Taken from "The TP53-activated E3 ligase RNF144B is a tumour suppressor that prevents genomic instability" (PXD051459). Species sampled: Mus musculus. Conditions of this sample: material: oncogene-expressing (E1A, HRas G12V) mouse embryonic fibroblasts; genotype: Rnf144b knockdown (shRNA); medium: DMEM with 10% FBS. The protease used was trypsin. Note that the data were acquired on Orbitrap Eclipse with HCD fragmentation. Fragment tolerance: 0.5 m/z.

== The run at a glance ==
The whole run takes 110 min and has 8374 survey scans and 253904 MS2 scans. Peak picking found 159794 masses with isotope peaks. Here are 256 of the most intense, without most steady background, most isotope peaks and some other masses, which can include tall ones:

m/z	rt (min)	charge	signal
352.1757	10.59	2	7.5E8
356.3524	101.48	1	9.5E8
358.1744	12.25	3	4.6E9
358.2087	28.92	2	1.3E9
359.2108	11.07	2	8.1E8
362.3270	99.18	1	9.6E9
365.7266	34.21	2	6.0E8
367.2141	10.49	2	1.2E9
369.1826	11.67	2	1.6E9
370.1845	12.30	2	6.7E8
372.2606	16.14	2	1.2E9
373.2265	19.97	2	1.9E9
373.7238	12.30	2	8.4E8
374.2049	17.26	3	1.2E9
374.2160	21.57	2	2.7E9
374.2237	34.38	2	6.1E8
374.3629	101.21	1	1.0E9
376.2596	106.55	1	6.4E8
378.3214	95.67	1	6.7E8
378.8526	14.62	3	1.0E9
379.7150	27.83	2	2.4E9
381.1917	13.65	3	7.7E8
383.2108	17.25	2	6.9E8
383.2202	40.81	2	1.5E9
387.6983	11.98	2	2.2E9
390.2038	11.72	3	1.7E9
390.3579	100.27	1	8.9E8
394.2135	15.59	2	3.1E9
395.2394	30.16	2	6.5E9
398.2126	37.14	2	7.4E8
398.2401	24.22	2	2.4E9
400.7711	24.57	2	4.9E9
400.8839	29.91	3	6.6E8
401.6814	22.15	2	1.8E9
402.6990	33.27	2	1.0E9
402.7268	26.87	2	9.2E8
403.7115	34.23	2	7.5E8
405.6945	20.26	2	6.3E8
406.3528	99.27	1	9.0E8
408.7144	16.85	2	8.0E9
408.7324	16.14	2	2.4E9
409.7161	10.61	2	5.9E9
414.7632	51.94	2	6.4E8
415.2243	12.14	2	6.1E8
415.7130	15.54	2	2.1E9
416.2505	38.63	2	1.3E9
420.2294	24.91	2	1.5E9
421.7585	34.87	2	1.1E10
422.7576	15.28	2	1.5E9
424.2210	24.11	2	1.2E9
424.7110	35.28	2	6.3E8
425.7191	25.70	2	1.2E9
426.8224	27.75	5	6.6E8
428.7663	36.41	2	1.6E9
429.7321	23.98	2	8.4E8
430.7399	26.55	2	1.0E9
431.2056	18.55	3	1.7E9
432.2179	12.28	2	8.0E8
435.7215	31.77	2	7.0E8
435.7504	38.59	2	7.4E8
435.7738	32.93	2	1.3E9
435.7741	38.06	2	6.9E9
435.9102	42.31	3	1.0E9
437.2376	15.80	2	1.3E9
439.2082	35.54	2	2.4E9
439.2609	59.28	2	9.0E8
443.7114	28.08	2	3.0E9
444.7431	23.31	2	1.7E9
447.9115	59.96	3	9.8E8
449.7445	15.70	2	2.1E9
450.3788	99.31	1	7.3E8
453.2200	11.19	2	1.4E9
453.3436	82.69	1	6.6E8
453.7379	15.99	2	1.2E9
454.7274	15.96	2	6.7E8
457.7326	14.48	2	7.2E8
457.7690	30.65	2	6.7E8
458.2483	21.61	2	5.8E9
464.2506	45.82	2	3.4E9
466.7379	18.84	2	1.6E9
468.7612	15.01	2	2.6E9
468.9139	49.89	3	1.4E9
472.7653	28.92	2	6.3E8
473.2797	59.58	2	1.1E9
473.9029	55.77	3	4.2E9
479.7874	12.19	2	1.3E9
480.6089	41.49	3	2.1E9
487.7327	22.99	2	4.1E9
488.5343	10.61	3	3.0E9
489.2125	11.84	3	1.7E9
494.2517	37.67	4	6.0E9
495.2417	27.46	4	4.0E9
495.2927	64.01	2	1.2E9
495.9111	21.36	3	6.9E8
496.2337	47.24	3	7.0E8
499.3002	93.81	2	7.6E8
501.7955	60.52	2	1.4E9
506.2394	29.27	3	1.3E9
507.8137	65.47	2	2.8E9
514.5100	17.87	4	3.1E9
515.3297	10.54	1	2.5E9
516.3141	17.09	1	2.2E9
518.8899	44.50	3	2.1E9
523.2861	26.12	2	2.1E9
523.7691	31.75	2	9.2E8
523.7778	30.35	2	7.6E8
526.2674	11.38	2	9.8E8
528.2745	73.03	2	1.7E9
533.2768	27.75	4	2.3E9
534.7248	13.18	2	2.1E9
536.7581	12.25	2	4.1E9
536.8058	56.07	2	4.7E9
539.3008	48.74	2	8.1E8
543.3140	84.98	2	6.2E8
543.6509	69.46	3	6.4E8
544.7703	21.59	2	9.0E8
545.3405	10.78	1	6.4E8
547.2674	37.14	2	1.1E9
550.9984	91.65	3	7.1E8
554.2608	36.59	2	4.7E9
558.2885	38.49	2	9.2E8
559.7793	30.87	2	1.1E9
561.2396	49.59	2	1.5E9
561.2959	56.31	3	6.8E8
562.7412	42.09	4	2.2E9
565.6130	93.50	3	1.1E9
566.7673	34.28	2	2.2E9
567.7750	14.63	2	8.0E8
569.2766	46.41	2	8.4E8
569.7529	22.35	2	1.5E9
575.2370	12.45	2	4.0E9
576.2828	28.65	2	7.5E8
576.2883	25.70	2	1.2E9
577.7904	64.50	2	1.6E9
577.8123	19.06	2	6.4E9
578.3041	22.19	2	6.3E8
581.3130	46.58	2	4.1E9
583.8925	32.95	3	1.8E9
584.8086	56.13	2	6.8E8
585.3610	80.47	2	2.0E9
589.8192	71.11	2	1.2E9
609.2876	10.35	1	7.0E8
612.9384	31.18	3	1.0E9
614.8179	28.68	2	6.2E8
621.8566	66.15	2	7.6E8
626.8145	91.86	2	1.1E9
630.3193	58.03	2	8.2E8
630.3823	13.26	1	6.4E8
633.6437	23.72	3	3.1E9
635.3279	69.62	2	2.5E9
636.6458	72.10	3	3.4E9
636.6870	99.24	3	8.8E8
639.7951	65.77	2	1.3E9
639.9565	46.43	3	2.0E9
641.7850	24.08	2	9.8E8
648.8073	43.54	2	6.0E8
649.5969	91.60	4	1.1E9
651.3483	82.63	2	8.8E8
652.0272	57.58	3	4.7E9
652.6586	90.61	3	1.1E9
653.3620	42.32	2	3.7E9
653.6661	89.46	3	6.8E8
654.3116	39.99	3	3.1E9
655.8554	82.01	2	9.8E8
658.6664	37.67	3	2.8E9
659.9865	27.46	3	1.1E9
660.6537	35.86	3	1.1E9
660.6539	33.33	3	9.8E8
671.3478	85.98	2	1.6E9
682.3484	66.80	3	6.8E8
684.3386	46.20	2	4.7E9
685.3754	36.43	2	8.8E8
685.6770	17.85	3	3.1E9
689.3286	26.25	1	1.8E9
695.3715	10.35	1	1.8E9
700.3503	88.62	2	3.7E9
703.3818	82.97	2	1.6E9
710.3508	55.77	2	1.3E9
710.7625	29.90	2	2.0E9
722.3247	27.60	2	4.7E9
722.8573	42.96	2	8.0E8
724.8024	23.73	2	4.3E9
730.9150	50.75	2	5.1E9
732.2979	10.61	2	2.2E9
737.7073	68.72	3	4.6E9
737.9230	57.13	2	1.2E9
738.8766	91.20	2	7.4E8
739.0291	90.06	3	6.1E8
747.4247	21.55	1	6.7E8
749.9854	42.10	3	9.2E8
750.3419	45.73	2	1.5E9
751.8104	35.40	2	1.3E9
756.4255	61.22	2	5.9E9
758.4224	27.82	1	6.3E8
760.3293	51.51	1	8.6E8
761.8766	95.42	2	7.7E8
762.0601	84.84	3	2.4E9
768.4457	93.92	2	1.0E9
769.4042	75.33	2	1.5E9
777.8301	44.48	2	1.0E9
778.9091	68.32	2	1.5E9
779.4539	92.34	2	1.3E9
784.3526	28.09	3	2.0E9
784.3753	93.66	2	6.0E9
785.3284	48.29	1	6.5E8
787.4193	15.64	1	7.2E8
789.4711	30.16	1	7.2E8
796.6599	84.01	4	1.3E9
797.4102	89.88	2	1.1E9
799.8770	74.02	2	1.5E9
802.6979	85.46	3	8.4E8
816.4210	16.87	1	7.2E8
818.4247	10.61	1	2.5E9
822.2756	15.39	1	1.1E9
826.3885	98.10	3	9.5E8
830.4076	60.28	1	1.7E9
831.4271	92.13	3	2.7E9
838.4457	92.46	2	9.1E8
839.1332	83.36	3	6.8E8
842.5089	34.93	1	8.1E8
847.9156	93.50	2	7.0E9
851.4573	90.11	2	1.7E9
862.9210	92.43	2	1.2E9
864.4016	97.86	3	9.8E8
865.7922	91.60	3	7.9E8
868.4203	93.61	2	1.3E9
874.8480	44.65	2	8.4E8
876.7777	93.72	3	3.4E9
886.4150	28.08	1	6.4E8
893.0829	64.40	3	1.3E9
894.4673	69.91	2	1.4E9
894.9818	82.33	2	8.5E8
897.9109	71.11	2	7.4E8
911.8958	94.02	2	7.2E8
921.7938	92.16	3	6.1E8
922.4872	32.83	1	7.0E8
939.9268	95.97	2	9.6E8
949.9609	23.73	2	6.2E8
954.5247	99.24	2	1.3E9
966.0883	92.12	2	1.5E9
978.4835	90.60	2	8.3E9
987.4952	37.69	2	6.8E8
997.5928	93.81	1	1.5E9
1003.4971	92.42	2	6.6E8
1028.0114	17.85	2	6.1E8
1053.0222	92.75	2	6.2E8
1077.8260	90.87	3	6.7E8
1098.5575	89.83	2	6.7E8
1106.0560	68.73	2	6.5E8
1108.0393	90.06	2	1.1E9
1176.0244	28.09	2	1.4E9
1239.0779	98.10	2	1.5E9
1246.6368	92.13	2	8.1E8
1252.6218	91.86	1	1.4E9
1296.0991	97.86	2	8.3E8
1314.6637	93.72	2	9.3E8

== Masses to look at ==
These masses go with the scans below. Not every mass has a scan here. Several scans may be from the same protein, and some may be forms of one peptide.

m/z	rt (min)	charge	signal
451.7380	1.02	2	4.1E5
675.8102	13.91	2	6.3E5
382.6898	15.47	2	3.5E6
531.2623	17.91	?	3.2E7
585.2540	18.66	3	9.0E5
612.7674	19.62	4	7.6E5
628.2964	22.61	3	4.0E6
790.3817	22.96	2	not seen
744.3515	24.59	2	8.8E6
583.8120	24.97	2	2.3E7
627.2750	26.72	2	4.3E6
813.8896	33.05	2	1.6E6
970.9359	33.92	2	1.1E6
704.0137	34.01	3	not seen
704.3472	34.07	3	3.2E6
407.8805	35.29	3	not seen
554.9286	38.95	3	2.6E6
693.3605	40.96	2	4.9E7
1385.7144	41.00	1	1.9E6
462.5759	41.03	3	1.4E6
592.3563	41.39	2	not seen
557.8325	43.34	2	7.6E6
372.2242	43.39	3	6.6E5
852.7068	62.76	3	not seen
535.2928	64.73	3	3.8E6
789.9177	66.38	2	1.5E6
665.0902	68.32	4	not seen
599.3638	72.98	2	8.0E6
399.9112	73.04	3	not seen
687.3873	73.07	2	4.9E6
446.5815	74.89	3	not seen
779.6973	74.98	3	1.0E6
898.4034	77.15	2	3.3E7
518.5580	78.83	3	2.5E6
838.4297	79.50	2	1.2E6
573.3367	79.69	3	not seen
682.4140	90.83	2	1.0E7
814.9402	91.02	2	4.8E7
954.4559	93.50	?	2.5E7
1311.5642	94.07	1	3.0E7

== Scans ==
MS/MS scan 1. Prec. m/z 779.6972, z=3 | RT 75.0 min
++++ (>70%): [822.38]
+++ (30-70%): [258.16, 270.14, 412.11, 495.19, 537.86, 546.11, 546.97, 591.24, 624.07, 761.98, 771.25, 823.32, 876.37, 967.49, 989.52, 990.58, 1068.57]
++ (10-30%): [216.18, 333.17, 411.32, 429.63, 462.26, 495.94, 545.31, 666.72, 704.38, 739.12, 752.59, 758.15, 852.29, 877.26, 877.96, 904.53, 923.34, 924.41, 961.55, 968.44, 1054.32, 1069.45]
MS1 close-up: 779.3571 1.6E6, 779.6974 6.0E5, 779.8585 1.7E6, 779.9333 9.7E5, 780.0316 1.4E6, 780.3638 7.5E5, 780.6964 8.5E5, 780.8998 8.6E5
Peptide matches:
1) DRLC(cam)PSFLQEPATPC(cam)AFGDR - 90%
From: tRNA-dihydrouridine(47) synthase [NAD(P)(+)]-like (Dus3l, Q91XI1)
Fragment assignments:
mz,ion
822.38,y7
923.34,y8
462.26,y8(2+)
546.11,y10(2+)
545.31,b4
876.37,b7
989.52,b8
495.19,b8(2+)
624.07,b10(2+)
877.96,b15-H2O(2+)
961.55,a8
823.32,y7+i
877.26,b7+i

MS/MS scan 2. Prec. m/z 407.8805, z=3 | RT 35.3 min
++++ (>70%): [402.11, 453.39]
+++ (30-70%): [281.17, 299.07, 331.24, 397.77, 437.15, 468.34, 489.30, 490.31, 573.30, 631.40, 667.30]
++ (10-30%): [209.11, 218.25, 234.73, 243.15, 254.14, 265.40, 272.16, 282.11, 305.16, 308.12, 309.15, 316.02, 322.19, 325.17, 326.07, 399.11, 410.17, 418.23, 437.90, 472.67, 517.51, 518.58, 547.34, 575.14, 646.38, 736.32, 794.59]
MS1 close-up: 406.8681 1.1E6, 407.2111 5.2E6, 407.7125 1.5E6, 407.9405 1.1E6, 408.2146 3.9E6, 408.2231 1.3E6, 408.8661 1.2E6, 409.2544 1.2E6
Peptide matches:
1) QGLEYYHALK - 98%
From: Acylamino-acid-releasing enzyme (Apeh, Q8R146)
Fragment assignments:
mz,ion
331.24,y3
468.34,y4
234.73,y4(2+)
631.40,y5
794.59,y6
397.77,y6(2+)
547.34,y9(2+)
299.07,b3
281.17,b3-H2O
410.17,b4-H2O
736.32,b6-H2O
402.11,precursor-H2O(3+)

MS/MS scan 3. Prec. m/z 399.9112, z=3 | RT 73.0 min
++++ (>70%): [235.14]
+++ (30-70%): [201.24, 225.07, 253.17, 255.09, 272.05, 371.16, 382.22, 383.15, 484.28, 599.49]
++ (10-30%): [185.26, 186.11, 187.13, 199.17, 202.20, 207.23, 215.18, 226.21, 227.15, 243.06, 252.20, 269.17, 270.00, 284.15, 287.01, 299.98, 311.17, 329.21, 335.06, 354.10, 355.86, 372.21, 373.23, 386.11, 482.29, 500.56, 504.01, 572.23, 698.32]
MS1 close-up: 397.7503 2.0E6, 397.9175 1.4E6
Peptide matches:
1) VTSLVVDIVPR - 99%
From: Acylamino-acid-releasing enzyme (Apeh, Q8R146)
Fragment assignments:
mz,ion
272.05,y2
371.16,y3
484.28,y4
698.32,y6
201.24,b2
599.49,b6 or y5

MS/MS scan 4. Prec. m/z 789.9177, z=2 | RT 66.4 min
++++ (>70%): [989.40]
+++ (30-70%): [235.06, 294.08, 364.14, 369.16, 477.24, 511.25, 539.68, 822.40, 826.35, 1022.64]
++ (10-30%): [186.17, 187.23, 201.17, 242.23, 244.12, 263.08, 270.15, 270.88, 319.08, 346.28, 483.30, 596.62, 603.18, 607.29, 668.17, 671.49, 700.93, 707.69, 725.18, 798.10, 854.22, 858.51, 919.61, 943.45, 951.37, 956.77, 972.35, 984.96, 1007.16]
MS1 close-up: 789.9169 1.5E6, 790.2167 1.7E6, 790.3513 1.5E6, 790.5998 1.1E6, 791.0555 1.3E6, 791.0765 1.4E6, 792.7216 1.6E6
Peptide matches: not identified

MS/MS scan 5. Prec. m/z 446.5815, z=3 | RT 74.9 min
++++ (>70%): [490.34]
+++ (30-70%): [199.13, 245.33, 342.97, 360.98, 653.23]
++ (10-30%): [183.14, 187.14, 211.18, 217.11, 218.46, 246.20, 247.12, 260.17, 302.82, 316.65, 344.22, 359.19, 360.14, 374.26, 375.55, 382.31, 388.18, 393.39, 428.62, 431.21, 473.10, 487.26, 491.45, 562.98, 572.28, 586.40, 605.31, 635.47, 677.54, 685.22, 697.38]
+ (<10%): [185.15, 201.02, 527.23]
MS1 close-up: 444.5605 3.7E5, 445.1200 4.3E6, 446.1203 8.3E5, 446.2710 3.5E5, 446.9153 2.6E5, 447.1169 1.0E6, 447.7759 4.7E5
Peptide matches:
1) VVVC(cam)NLYPFVK - 99%
From: Bifunctional purine biosynthesis protein ATIC (Atic, Q9CWJ9)
Fragment assignments:
mz,ion
246.20,y2
393.39,y3
490.34,y4
653.23,y5
199.13,b2
572.28,b5
342.97,b6(2+)
491.45,y4+i

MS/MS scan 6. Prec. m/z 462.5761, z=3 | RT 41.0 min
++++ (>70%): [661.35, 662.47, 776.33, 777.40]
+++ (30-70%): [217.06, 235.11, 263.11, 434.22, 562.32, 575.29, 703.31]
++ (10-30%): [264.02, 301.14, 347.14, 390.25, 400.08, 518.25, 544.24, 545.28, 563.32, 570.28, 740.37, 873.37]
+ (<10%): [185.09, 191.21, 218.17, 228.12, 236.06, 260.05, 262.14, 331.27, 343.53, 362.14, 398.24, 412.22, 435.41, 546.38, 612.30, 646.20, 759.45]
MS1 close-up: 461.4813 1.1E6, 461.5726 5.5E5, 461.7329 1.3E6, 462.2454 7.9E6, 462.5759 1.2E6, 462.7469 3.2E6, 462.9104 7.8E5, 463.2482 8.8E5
Peptide matches:
1) DGQVIGIGAGQQSR - 90%
From: Bifunctional purine biosynthesis protein ATIC (Atic, Q9CWJ9)
Fragment assignments:
mz,ion
262.14,y2
390.25,y3
518.25,y4
575.29,y5
646.20,y6
703.31,y7
873.37,y9
301.14,b3
400.08,b4
570.28,b6
740.37,b8

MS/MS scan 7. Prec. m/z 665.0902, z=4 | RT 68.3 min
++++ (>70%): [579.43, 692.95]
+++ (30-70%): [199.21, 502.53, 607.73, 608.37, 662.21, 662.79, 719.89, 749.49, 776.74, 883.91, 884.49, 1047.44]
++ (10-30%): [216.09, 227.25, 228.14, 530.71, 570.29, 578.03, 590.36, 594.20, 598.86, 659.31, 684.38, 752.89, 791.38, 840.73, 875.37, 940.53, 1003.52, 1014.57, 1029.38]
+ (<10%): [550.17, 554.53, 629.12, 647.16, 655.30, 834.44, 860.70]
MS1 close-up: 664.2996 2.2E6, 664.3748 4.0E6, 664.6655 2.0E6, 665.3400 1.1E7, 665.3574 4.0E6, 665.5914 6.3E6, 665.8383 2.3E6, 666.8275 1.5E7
Peptide matches:
1) AVGSSPMGSSEGLLGLGPGPN(deam)GHSHLLK - 95%
From: Ribonucleoprotein PTB-binding 1 (Raver1, Q9CW46)
Fragment assignments:
mz,ion
791.38,y7
1003.52,y9
502.53,y9(2+)
530.71,y10(2+)
607.73,y12(2+)
692.95,y14(2+)
749.49,y15(2+)
834.44,y17(2+)
1014.57,y21(2+)
752.89,y23(3+)
1047.44,b12
1029.38,b12-H2O
659.31,a8
579.43,y11(2+) or y5-H2O

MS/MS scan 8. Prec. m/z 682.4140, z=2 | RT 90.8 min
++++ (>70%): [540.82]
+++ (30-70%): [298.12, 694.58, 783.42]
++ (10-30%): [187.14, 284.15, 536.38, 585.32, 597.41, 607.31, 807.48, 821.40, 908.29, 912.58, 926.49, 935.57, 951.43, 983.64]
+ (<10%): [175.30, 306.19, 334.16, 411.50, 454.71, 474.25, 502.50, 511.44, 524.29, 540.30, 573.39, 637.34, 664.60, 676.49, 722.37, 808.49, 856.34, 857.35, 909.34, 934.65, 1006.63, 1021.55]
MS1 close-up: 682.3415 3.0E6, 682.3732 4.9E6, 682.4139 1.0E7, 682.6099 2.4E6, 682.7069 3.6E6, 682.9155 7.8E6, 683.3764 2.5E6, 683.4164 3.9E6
Peptide matches:
1) GLLPAEPIVDVLK - 99%
From: Transforming acidic coiled-coil-containing protein 3 (Tacc3, Q9JJ11)
Fragment assignments:
mz,ion
474.25,y4
573.39,y5
783.42,y7
912.58,y8
983.64,y9
540.82,y10(2+)
597.41,y11(2+)
284.15,b3

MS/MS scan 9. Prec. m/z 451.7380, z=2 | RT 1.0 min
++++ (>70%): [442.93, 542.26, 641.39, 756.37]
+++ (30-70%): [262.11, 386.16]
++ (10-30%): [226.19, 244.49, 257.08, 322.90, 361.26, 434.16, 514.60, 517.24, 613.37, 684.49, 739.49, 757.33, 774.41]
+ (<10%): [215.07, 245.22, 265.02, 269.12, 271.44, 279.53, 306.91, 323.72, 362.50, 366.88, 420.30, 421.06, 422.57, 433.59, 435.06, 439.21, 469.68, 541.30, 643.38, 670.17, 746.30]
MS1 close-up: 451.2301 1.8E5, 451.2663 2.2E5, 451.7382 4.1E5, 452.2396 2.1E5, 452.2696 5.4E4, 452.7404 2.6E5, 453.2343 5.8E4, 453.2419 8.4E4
Peptide matches:
1) RNN(deam)GVVDK - 90%
2) RN(deam)NGVVDK - 10%
The site of the modification is ambiguous.
From: Bifunctional purine biosynthesis protein ATIC (Atic, Q9CWJ9)
Fragment assignments for the first candidate:
mz,ion
262.11,y2
361.26,y3
517.24,y5
746.30,y7
386.16,b3
542.26,b5
641.39,b6
756.37,b7
613.37,a6
442.93,precursor-H2O(2+)
757.33,b7+i

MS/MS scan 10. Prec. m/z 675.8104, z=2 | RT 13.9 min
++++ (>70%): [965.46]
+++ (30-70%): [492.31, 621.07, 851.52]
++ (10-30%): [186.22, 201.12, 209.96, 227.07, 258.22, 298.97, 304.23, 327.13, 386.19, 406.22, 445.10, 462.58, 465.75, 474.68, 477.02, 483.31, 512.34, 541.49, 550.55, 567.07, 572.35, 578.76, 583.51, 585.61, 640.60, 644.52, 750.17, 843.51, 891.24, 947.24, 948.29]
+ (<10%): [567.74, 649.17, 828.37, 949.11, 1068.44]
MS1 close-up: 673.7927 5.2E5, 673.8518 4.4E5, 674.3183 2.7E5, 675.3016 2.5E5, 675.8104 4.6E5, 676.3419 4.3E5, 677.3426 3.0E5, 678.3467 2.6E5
Peptide matches:
1) SIGQNTEESTER - 99%
From: Rho guanine nucleotide exchange factor 1 (Arhgef1, Q61210)
Fragment assignments:
mz,ion
304.23,y2
492.31,y4
851.52,y7
965.46,y8
201.12,b2
258.22,b3
386.19,b4
483.31,b5-NH3 or y8(2+)

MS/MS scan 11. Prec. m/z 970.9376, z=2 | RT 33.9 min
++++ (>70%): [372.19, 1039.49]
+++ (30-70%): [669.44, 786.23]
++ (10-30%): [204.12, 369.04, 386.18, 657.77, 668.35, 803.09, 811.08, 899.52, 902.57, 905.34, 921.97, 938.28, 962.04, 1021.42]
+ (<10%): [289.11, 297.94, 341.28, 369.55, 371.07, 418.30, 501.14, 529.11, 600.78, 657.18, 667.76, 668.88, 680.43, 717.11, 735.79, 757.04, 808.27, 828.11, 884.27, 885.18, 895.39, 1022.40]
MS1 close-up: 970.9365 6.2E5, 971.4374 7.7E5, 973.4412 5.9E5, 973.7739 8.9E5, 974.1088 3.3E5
Peptide matches:
1) QEGAC(cam)QEVPTGDPAEPGAK - 90%
From: tRNA-dihydrouridine(47) synthase [NAD(P)(+)]-like (Dus3l, Q91XI1)
Fragment assignments:
mz,ion
372.19,y4
501.14,y5
669.44,y7
1039.49,y11
386.18,b4
803.09,b7
902.57,b8
1021.42,y11-H2O
297.94,b3-NH3
369.04,b4-NH3
529.11,b5-NH3
657.18,b6-NH3
786.23,b7-NH3
884.27,b8-H2O
962.04,precursor-H2O(2+)

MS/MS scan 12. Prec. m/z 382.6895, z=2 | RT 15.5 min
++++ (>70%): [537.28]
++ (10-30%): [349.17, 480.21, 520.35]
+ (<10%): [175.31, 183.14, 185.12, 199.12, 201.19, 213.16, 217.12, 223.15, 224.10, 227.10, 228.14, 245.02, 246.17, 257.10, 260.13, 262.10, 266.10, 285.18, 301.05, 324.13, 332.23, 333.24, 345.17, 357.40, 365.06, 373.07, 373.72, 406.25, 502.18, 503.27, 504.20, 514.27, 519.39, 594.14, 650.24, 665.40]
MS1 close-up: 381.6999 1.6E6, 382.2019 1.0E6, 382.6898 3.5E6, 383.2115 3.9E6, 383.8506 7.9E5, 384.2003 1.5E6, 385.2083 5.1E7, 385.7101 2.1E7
Peptide matches:
1) GGLGMSSR - 99%
From: Rho guanine nucleotide exchange factor 1 (Arhgef1, Q61210)
Fragment assignments:
mz,ion
262.10,y2
349.17,y3
480.21,y4
537.28,y5
650.24,y6
228.14,b3
285.18,b4
503.27,b6
520.35,y5-NH3

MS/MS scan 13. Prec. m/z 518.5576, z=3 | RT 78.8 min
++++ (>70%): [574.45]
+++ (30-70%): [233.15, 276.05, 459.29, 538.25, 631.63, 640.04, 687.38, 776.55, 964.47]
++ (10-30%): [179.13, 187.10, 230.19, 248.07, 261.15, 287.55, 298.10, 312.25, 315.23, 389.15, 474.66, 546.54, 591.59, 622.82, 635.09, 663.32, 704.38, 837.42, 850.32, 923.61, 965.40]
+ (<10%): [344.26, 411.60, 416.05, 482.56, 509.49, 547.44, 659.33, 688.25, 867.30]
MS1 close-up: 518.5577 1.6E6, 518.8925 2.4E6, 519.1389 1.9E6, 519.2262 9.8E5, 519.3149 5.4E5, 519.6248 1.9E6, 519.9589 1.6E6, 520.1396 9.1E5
Peptide matches: none found

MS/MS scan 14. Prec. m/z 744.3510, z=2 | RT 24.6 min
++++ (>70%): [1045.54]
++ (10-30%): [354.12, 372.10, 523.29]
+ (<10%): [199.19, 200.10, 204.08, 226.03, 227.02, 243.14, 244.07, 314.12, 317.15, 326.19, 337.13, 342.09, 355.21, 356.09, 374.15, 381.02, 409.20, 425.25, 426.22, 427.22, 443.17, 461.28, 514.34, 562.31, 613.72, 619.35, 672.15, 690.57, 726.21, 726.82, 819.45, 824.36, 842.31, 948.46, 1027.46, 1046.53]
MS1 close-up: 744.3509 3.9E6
Peptide matches:
1) ENQAPEEAGTSGLGK - 99%
From: PCNA-associated factor (Pclaf, Q9CQX4)
Fragment assignments:
mz,ion
204.08,y2
317.15,y3
374.15,y4
461.28,y5
562.31,y6
619.35,y7
819.45,y9
948.46,y10
1045.54,y11
244.07,b2
372.10,b3
443.17,b4
1027.46,b10
226.03,b2-H2O
354.12,b3-H2O
425.25,b4-H2O
523.29,b5-NH3 or y11(2+)
1046.53,y11+i

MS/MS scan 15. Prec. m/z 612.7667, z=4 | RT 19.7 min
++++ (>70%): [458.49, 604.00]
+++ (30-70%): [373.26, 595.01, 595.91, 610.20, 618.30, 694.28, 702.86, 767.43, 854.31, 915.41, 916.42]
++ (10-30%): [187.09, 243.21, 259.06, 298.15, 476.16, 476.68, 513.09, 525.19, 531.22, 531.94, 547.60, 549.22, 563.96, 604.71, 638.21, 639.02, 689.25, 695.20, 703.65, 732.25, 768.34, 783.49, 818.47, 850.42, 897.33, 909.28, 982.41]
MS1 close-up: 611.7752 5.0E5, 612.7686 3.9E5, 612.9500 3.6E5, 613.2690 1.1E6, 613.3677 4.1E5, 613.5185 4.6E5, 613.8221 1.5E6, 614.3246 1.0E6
Peptide matches:
1) KEDGHSESSTC(cam)GEEPSISGTPEK - 90%
From: Helicase-like transcription factor (Hltf, Q6PCN7)
Fragment assignments:
mz,ion
531.22,y5
618.30,y6
818.47,y8
915.41,y9
458.49,y9(2+)
783.49,b7
610.20,b11(2+)
638.21,b12(2+)
702.86,b13(2+)
767.43,b14(2+)
549.22,b5-H2O
850.42,b16-H2O(2+)
187.09,b3(2+) or y3(2+)
373.26,y3 or b3
916.42,y9+i

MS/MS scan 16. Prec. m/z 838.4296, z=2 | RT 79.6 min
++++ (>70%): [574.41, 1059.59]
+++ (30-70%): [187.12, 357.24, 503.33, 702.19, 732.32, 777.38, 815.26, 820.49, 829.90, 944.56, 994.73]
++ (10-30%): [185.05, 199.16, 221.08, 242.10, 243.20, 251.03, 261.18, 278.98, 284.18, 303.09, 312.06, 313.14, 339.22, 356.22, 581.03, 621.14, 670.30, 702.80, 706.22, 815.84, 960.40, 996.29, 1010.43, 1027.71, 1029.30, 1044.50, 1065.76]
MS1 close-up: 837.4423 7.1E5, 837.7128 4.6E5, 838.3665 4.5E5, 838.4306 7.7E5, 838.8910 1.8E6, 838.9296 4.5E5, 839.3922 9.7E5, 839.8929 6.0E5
Peptide matches:
1) SVTSLEDELQASIQR - 99%
From: Sideroflexin-1 (Sfxn1, Q99JR1)
Fragment assignments:
mz,ion
303.09,y2
503.33,y4
574.41,y5
702.19,y6
815.26,y7
944.56,y8
1059.59,y9
187.12,b2
732.32,b7
357.24,b4-H2O
829.90,precursor-H2O(2+)

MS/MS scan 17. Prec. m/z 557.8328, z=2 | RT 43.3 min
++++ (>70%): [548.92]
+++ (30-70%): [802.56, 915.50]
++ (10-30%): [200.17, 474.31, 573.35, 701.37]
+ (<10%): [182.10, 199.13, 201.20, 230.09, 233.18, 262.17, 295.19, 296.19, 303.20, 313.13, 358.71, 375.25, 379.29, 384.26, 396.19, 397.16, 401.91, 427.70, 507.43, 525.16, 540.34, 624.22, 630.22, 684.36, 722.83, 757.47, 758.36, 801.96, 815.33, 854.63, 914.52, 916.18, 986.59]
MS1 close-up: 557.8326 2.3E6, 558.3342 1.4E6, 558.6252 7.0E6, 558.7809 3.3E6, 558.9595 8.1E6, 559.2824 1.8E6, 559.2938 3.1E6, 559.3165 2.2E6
Peptide matches:
1) QAITQVVISR - 99%
From: Sideroflexin-1 (Sfxn1, Q99JR1)
Fragment assignments:
mz,ion
262.17,y2
375.25,y3
474.31,y4
573.35,y5
701.37,y6
802.56,y7
401.91,y7(2+)
915.50,y8
986.59,y9
200.17,b2
313.13,b3
684.36,y6-NH3
182.10,b2-H2O
295.19,b3-H2O
296.19,b3-NH3
396.19,b4-H2O
397.16,b4-NH3
548.92,precursor-H2O(2+)

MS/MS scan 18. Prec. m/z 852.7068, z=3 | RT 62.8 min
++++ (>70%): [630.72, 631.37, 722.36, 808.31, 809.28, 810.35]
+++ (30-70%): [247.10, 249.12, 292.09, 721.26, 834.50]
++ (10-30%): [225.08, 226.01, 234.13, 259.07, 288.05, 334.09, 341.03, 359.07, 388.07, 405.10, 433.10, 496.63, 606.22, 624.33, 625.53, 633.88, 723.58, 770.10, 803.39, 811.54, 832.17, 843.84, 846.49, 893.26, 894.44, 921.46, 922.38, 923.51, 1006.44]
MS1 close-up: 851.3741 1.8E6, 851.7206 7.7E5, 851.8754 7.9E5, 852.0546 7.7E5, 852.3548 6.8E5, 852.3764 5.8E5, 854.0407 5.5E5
Peptide matches:
1) NEIHGDNLLEC(cam)PPEELAC(cam)DSDK via the M+1 peak - 65%
From: Helicase-like transcription factor (Hltf, Q6PCN7), if the peptide is right
Fragment assignments:
mz,ion
624.33,y5
808.31,y7
630.72,y11(2+)
832.17,y14(2+)
893.26,b8
1006.44,b9
606.22,y5-H2O
846.49,precursor-H2O(3+)

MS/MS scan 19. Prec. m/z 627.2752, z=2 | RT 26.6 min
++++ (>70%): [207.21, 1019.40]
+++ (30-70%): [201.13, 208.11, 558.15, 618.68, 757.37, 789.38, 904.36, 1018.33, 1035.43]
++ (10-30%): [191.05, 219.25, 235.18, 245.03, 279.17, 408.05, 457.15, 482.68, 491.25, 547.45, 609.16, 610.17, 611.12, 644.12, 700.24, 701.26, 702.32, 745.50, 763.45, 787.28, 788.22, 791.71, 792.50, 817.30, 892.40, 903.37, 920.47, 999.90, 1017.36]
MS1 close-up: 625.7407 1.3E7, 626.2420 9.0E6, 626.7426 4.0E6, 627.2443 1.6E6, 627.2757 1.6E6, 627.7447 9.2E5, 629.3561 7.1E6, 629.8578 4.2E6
Peptide matches:
1) AFTHTAQYDEA - 98%
From: Bifunctional purine biosynthesis protein ATIC (Atic, Q9CWJ9)
Fragment assignments:
mz,ion
1035.43,y9
457.15,b4
558.15,b5
757.37,b7
920.47,b8
201.13,b2-H2O
903.37,b8-NH3
191.05,a2
892.40,a8
219.25,b2 or y2
1017.36,b9-H2O or y9-H2O
618.68,precursor-H2O(2+)

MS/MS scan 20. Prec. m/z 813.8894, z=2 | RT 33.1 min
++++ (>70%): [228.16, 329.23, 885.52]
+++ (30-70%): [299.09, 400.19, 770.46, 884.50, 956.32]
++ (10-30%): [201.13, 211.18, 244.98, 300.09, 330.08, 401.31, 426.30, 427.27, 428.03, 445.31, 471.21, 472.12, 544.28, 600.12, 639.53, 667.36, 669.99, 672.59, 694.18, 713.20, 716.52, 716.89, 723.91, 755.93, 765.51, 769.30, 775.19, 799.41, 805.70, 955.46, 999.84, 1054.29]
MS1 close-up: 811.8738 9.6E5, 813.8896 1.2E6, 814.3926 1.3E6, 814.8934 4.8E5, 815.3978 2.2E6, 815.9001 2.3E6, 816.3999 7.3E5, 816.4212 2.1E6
Peptide matches:
1) VQAEDEAN(deam)GLQAAPGR - 70%
2) VQAEDEANGLQ(deam)AAPGR - 25%
The site of the modification is ambiguous.
From: CAP-Gly domain-containing linker protein 1 (Clip1, Q922J3)
Fragment assignments for the first candidate:
mz,ion
329.23,y3
400.19,y4
471.21,y5
769.30,y8
884.50,y9
955.46,y10
228.16,b2
299.09,b3
428.03,b4
211.18,b2-NH3
401.31,y4+i

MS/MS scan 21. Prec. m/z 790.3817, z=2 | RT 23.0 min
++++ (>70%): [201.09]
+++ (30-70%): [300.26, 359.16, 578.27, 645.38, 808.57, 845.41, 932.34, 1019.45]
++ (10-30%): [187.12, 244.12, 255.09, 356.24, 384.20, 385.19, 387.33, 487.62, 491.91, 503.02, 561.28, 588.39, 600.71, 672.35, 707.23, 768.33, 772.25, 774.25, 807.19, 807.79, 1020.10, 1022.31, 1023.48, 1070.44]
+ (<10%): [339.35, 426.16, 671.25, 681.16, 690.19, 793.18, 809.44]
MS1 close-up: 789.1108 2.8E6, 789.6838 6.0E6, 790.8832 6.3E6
Peptide matches:
1) SLVSSSSSAEGTQPSR - 99%
From: Ubiquilin-1 (Ubqln1, Q8R317)
Fragment assignments:
mz,ion
359.16,y3
588.39,y5
645.38,y6
774.25,y7
845.41,y8
932.34,y9
1019.45,y10
201.09,b2
300.26,b3
387.33,b4
561.28,b6
244.12,y2-H2O

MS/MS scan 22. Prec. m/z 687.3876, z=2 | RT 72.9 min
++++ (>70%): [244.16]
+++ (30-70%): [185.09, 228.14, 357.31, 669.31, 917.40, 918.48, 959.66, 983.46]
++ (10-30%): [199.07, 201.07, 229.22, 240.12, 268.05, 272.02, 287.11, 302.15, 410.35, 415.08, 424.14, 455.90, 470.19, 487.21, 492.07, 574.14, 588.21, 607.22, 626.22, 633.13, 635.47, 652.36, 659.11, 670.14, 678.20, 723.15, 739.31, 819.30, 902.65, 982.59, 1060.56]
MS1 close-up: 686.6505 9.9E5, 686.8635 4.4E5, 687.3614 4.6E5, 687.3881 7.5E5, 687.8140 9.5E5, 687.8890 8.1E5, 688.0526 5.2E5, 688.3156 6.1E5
Peptide matches:
1) PSTEGYIAVVLPK - 99%
From: Protein Abitram (Abitram, Q80ZQ9)
Fragment assignments:
mz,ion
244.16,y2
357.31,y3
626.22,y6
739.31,y7
902.65,y8
959.66,y9
185.09,b2
415.08,b4
635.47,b6
819.30,b8
918.48,b9
268.05,b3-H2O
678.20,precursor-H2O(2+)

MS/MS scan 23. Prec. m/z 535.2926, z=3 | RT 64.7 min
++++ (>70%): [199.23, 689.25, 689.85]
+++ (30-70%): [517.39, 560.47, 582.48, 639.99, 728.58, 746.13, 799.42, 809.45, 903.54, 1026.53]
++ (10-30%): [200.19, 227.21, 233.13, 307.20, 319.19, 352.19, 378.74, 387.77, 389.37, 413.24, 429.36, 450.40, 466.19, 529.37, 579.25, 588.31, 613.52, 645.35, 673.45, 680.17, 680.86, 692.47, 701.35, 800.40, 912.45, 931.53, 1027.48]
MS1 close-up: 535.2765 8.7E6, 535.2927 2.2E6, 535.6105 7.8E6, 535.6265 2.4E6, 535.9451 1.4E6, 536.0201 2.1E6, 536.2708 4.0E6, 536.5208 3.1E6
Peptide matches:
1) RGAQFLTELAPLC(cam)K - 99%
From: Protein Abitram (Abitram, Q80ZQ9)
Fragment assignments:
mz,ion
307.20,y2
517.39,y4
588.31,y5
701.35,y6
931.53,y8
466.19,y8(2+)
413.24,b4
560.47,b5
673.45,b6
387.77,b7(2+)
903.54,b8
378.74,b7-H2O(2+)
529.37,precursor-H2O(3+)

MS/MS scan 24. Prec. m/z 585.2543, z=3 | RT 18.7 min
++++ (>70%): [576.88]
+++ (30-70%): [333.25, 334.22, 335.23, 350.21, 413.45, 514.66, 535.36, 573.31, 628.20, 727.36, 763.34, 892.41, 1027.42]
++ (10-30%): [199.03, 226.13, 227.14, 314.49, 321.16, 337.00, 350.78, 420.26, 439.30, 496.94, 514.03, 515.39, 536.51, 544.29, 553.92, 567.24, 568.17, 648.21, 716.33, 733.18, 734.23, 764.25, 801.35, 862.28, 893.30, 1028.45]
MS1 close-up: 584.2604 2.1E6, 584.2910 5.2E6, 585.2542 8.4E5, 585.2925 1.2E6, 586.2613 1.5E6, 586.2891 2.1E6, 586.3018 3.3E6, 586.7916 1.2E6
Peptide matches:
1) RQQC(cam)C(cam)EEDLDVSSK - 99%
From: G patch domain-containing protein 4 (Gpatch4, Q3TFK5)
Fragment assignments:
mz,ion
321.16,y3
420.26,y4
535.36,y5
648.21,y6
763.34,y7
892.41,y8
573.31,b4
733.18,b5
862.28,b6
553.92,b8(2+)
716.33,b5-NH3
734.23,b5+i
764.25,y7+i

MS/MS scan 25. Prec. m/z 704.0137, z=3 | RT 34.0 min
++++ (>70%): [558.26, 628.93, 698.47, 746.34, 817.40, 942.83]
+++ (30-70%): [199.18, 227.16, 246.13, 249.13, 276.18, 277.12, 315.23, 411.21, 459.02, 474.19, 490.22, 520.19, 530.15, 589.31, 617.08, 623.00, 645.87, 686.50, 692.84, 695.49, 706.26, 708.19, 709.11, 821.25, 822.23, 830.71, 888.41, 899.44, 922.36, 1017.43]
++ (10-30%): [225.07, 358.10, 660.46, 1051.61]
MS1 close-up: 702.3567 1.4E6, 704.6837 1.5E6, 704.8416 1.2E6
Peptide matches:
1) LLSHLEETQHTISTDEEK - 99%
From: Rho guanine nucleotide exchange factor 1 (Arhgef1, Q61210)
Fragment assignments:
mz,ion
276.18,y2
520.19,y4
708.19,y6
821.25,y7
922.36,y8
530.15,y9(2+)
830.71,y14(2+)
942.83,y16(2+)
628.93,y16(3+)
227.16,b2
822.23,b7
1051.61,b9
660.46,y17-H2O(3+)
199.18,a2

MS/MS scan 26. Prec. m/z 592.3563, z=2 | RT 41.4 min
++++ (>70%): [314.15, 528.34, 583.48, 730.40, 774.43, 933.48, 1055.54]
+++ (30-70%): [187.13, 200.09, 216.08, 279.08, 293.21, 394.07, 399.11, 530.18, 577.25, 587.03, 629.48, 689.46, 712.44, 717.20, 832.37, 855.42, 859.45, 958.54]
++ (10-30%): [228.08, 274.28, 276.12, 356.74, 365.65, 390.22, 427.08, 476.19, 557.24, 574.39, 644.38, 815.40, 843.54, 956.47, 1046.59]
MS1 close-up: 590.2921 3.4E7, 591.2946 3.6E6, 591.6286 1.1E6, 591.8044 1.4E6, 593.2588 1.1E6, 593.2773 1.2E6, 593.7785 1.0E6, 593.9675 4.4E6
Peptide matches:
1) KPVEDIILTR - 80%
From: Gamma-tubulin complex component 2 (Tubgcp2, Q921G8), if the peptide is right
Fragment assignments:
mz,ion
276.12,y2
730.40,y6
365.65,y6(2+)
859.45,y7
958.54,y8
1055.54,y9
528.34,y9(2+)
356.74,y6-H2O(2+)
583.48,precursor-H2O(2+)

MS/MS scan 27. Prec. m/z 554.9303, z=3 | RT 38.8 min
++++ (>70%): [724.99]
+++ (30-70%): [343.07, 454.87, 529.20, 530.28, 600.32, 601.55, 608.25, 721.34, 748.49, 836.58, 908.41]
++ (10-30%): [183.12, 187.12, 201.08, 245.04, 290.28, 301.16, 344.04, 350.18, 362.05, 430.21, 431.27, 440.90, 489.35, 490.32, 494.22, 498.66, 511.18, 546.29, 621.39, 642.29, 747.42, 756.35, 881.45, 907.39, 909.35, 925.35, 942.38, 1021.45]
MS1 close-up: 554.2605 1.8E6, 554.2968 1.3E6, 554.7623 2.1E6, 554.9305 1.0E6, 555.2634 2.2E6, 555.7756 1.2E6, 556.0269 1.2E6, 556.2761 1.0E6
Peptide matches:
1) ERDQLNADLNSMEK - 99%
From: Transforming acidic coiled-coil-containing protein 3 (Tacc3, Q9JJ11)
Fragment assignments:
mz,ion
494.22,y4
608.25,y5
721.34,y6
907.39,y8
1021.45,y9
201.08,b3(2+)
529.20,b4
642.29,b5
756.35,b6
942.38,b8
925.35,b8-NH3
511.18,y9(2+) or b4-H2O

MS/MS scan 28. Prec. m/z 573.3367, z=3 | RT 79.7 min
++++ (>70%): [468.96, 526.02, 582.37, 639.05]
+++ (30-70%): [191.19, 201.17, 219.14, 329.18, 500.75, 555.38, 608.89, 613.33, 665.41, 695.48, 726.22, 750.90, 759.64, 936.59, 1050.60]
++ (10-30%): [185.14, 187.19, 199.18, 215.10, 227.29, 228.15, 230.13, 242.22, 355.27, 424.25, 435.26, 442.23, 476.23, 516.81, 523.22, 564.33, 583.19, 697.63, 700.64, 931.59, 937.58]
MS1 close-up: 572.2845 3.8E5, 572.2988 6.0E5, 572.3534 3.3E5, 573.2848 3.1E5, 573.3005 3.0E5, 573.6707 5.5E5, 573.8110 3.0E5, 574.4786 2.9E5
Peptide matches:
1) SLQLLLNPLLHGGASGK - 99%
From: Ribonucleoprotein PTB-binding 1 (Raver1, Q9CW46)
Fragment assignments:
mz,ion
476.23,y6
613.33,y7
936.59,y10
468.96,y10(2+)
1050.60,y11
526.02,y11(2+)
582.37,y12(2+)
639.05,y13(2+)
695.48,y14(2+)
759.64,y15(2+)
201.17,b2
329.18,b3
442.23,b4
555.38,b5
187.19,y2-NH3
516.81,y11-H2O(2+)
424.25,b4-H2O
937.58,y10+i

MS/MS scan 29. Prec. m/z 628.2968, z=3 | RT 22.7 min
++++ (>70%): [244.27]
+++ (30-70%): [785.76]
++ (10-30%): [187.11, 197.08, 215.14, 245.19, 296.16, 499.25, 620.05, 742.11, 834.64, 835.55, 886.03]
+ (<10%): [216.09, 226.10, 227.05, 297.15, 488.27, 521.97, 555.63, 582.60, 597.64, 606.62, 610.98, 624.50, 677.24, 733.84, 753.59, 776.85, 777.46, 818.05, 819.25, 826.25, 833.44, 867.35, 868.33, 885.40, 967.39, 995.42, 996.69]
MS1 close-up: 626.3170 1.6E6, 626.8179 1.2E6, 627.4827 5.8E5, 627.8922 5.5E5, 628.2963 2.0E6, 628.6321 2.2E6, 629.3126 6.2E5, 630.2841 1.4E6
Peptide matches:
1) LTVSEDGSQVNHQEDPK - 99%
From: Probable RNA polymerase II nuclear localization protein SLC7A6OS (Slc7a6os, Q7TPE5)
Fragment assignments:
mz,ion
244.27,y2
488.27,y4
867.35,y7
620.05,y11(2+)
677.24,y12(2+)
742.11,y13(2+)
785.76,y14(2+)
834.64,y15(2+)
885.40,y16(2+)
215.14,b2
226.10,y2-H2O
197.08,b2-H2O
296.16,b3-H2O
187.11,a2
826.25,y15-H2O(2+) or y15-NH3(2+)
868.33,y7+i

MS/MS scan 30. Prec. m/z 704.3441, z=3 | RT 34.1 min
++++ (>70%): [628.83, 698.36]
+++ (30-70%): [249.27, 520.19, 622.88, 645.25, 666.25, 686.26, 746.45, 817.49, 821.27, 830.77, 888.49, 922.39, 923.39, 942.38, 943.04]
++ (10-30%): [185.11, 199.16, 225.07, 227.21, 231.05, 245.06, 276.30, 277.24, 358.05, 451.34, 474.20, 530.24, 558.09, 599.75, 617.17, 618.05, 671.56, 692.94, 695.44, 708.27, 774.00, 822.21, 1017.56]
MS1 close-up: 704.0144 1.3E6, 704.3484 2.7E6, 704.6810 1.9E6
Compared with scan 25, this peptide measures about 0.99 Da heavier. The peaks in common include that scan's b2, y4, y6, y7, y8, y9(2+), y14(2+) and y16(2+).
Peptide matches:
1) LLSHLEETQ(deam)HTISTDEEK - 95%
From: Rho guanine nucleotide exchange factor 1 (Arhgef1, Q61210)
Fragment assignments:
mz,ion
520.19,y4
708.27,y6
821.27,y7
922.39,y8
530.24,y9(2+)
645.25,y11(2+)
830.77,y14(2+)
943.04,y16(2+)
227.21,b2
451.34,b4
199.16,a2
698.36,precursor-H2O(3+)

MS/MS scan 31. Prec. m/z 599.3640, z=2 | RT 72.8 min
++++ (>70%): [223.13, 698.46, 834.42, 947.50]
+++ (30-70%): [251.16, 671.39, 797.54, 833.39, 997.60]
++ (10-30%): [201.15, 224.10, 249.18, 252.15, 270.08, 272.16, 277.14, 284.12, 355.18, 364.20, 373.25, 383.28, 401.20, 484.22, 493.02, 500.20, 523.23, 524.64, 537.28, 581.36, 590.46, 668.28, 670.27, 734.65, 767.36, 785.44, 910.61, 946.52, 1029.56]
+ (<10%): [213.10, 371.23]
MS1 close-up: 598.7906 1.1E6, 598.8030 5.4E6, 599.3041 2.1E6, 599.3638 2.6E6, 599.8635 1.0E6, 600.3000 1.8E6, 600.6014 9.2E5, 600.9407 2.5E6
The same neutral mass as scan 3, at another charge and at about the same time. Shared peaks include that scan's b2, y2, y3, y4 and y6.
Peptide matches:
1) VTSLVVDIVPR - 99%
From: Acylamino-acid-releasing enzyme (Apeh, Q8R146)
Fragment assignments:
mz,ion
272.16,y2
371.23,y3
484.22,y4
698.46,y6
797.54,y7
910.61,y8
997.60,y9
201.15,b2
401.20,b4
500.20,b5
270.08,b3-H2O
383.28,b4-H2O
373.25,a4
581.36,b6-H2O or y5-H2O
590.46,precursor-H2O(2+)

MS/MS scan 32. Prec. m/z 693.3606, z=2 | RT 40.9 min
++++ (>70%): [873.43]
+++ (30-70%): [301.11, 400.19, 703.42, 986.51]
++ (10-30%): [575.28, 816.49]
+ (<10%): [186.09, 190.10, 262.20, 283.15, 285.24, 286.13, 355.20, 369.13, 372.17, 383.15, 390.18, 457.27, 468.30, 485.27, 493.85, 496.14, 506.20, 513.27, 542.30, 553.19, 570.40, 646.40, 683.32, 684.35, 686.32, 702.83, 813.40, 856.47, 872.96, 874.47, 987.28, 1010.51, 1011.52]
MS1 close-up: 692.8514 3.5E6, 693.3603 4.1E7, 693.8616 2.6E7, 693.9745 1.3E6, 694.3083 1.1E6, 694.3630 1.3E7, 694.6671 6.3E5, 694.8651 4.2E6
The same neutral mass as scan 6, in a different charge state and at about the same time. Recurring here: that scan's b4, b6, y2, y3, y5, y6, y7 and y9.
Peptide matches:
1) DGQVIGIGAGQQSR - 99%
From: Bifunctional purine biosynthesis protein ATIC (Atic, Q9CWJ9)
Fragment assignments:
mz,ion
262.20,y2
390.18,y3
575.28,y5
646.40,y6
703.42,y7
816.49,y8
873.43,y9
986.51,y10
493.85,y10(2+)
301.11,b3
400.19,b4
513.27,b5
570.40,b6
683.32,b7
686.32,y7-NH3
856.47,y9-NH3
283.15,b3-H2O
383.15,b4-NH3
496.14,b5-NH3
553.19,b6-NH3
485.27,a5
542.30,a6
874.47,y9+i

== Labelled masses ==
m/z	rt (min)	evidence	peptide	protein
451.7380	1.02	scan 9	RNN(deam)GVVDK (site uncertain)	Atic
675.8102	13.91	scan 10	SIGQNTEESTER	Arhgef1
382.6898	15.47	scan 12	GGLGMSSR	Arhgef1
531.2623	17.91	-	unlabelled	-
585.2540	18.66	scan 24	RQQC(cam)C(cam)EEDLDVSSK	Gpatch4
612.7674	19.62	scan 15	KEDGHSESSTC(cam)GEEPSISGTPEK	Hltf
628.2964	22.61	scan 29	LTVSEDGSQVNHQEDPK	Slc7a6os
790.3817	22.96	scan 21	SLVSSSSSAEGTQPSR	Ubqln1
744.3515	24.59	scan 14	ENQAPEEAGTSGLGK	Pclaf
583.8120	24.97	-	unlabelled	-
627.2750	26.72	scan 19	AFTHTAQYDEA	Atic
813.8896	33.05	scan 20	VQAEDEAN(deam)GLQAAPGR (site uncertain)	Clip1
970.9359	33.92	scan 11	QEGAC(cam)QEVPTGDPAEPGAK	Dus3l
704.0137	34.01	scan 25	LLSHLEETQHTISTDEEK	Arhgef1
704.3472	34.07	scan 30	LLSHLEETQ(deam)HTISTDEEK	Arhgef1
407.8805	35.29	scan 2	QGLEYYHALK	Apeh
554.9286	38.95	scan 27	ERDQLNADLNSMEK	Tacc3
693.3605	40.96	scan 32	DGQVIGIGAGQQSR	Atic
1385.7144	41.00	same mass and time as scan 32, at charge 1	DGQVIGIGAGQQSR	Atic
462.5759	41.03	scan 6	DGQVIGIGAGQQSR	Atic
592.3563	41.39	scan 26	KPVEDIILTR (uncertain)	Tubgcp2, if the peptide is right
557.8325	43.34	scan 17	QAITQVVISR	Sfxn1
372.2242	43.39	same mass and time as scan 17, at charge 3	QAITQVVISR	Sfxn1
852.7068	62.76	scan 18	NEIHGDNLLEC(cam)PPEELAC(cam)DSDK via the M+1 peak (uncertain)	Hltf, if the peptide is right
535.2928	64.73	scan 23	RGAQFLTELAPLC(cam)K	Abitram
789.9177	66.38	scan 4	unlabelled	-
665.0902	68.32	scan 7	AVGSSPMGSSEGLLGLGPGPN(deam)GHSHLLK	Raver1
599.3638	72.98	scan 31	VTSLVVDIVPR	Apeh
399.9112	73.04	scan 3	VTSLVVDIVPR	Apeh
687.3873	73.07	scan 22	PSTEGYIAVVLPK	Abitram
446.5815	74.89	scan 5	VVVC(cam)NLYPFVK	Atic
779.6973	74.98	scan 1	DRLC(cam)PSFLQEPATPC(cam)AFGDR	Dus3l
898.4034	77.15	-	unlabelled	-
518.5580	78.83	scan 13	unlabelled	-
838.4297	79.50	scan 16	SVTSLEDELQASIQR	Sfxn1
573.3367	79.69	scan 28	SLQLLLNPLLHGGASGK	Raver1
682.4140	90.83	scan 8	GLLPAEPIVDVLK	Tacc3
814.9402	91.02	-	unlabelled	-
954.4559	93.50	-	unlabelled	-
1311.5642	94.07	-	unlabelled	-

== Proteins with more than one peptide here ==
- Scans 1 and 11: 2 peptides of tRNA-dihydrouridine(47) synthase [NAD(P)(+)]-like (Dus3l, Q91XI1). These scans cover residues 46-64 and 110-129 of its 637 residues.
- Scans 2, 3 and 31: 2 peptides of Acylamino-acid-releasing enzyme (Apeh, Q8R146). These scans cover residues 340-350 and 682-691 of its 732 residues.
- Scans 5, 6, 9, 19 and 32: 4 peptides of Bifunctional purine biosynthesis protein ATIC (Atic, Q9CWJ9). These scans cover residues 98-108, 178-188, 390-397 and 438-451 of its 592 residues.
- Scans 7 and 28: 2 peptides of Ribonucleoprotein PTB-binding 1 (Raver1, Q9CW46). These scans cover residues 342-358 and 673-700 of its 748 residues.
- Scans 8 and 27: 2 peptides of Transforming acidic coiled-coil-containing protein 3 (Tacc3, Q9JJ11). These scans cover residues 416-428 and 500-513 of its 631 residues.
- Scans 10, 12, 25 and 30: 3 peptides of Rho guanine nucleotide exchange factor 1 (Arhgef1, Q61210). These scans cover residues 195-212, 301-308 and 573-584 of its 920 residues.
- Scans 16 and 17: 2 peptides of Sideroflexin-1 (Sfxn1, Q99JR1). These scans cover residues 224-233 and 294-308 of its 322 residues.
- Scans 22 and 23: 2 peptides of Protein Abitram (Abitram, Q80ZQ9). These scans cover residues 99-112 and 149-161 of its 193 residues.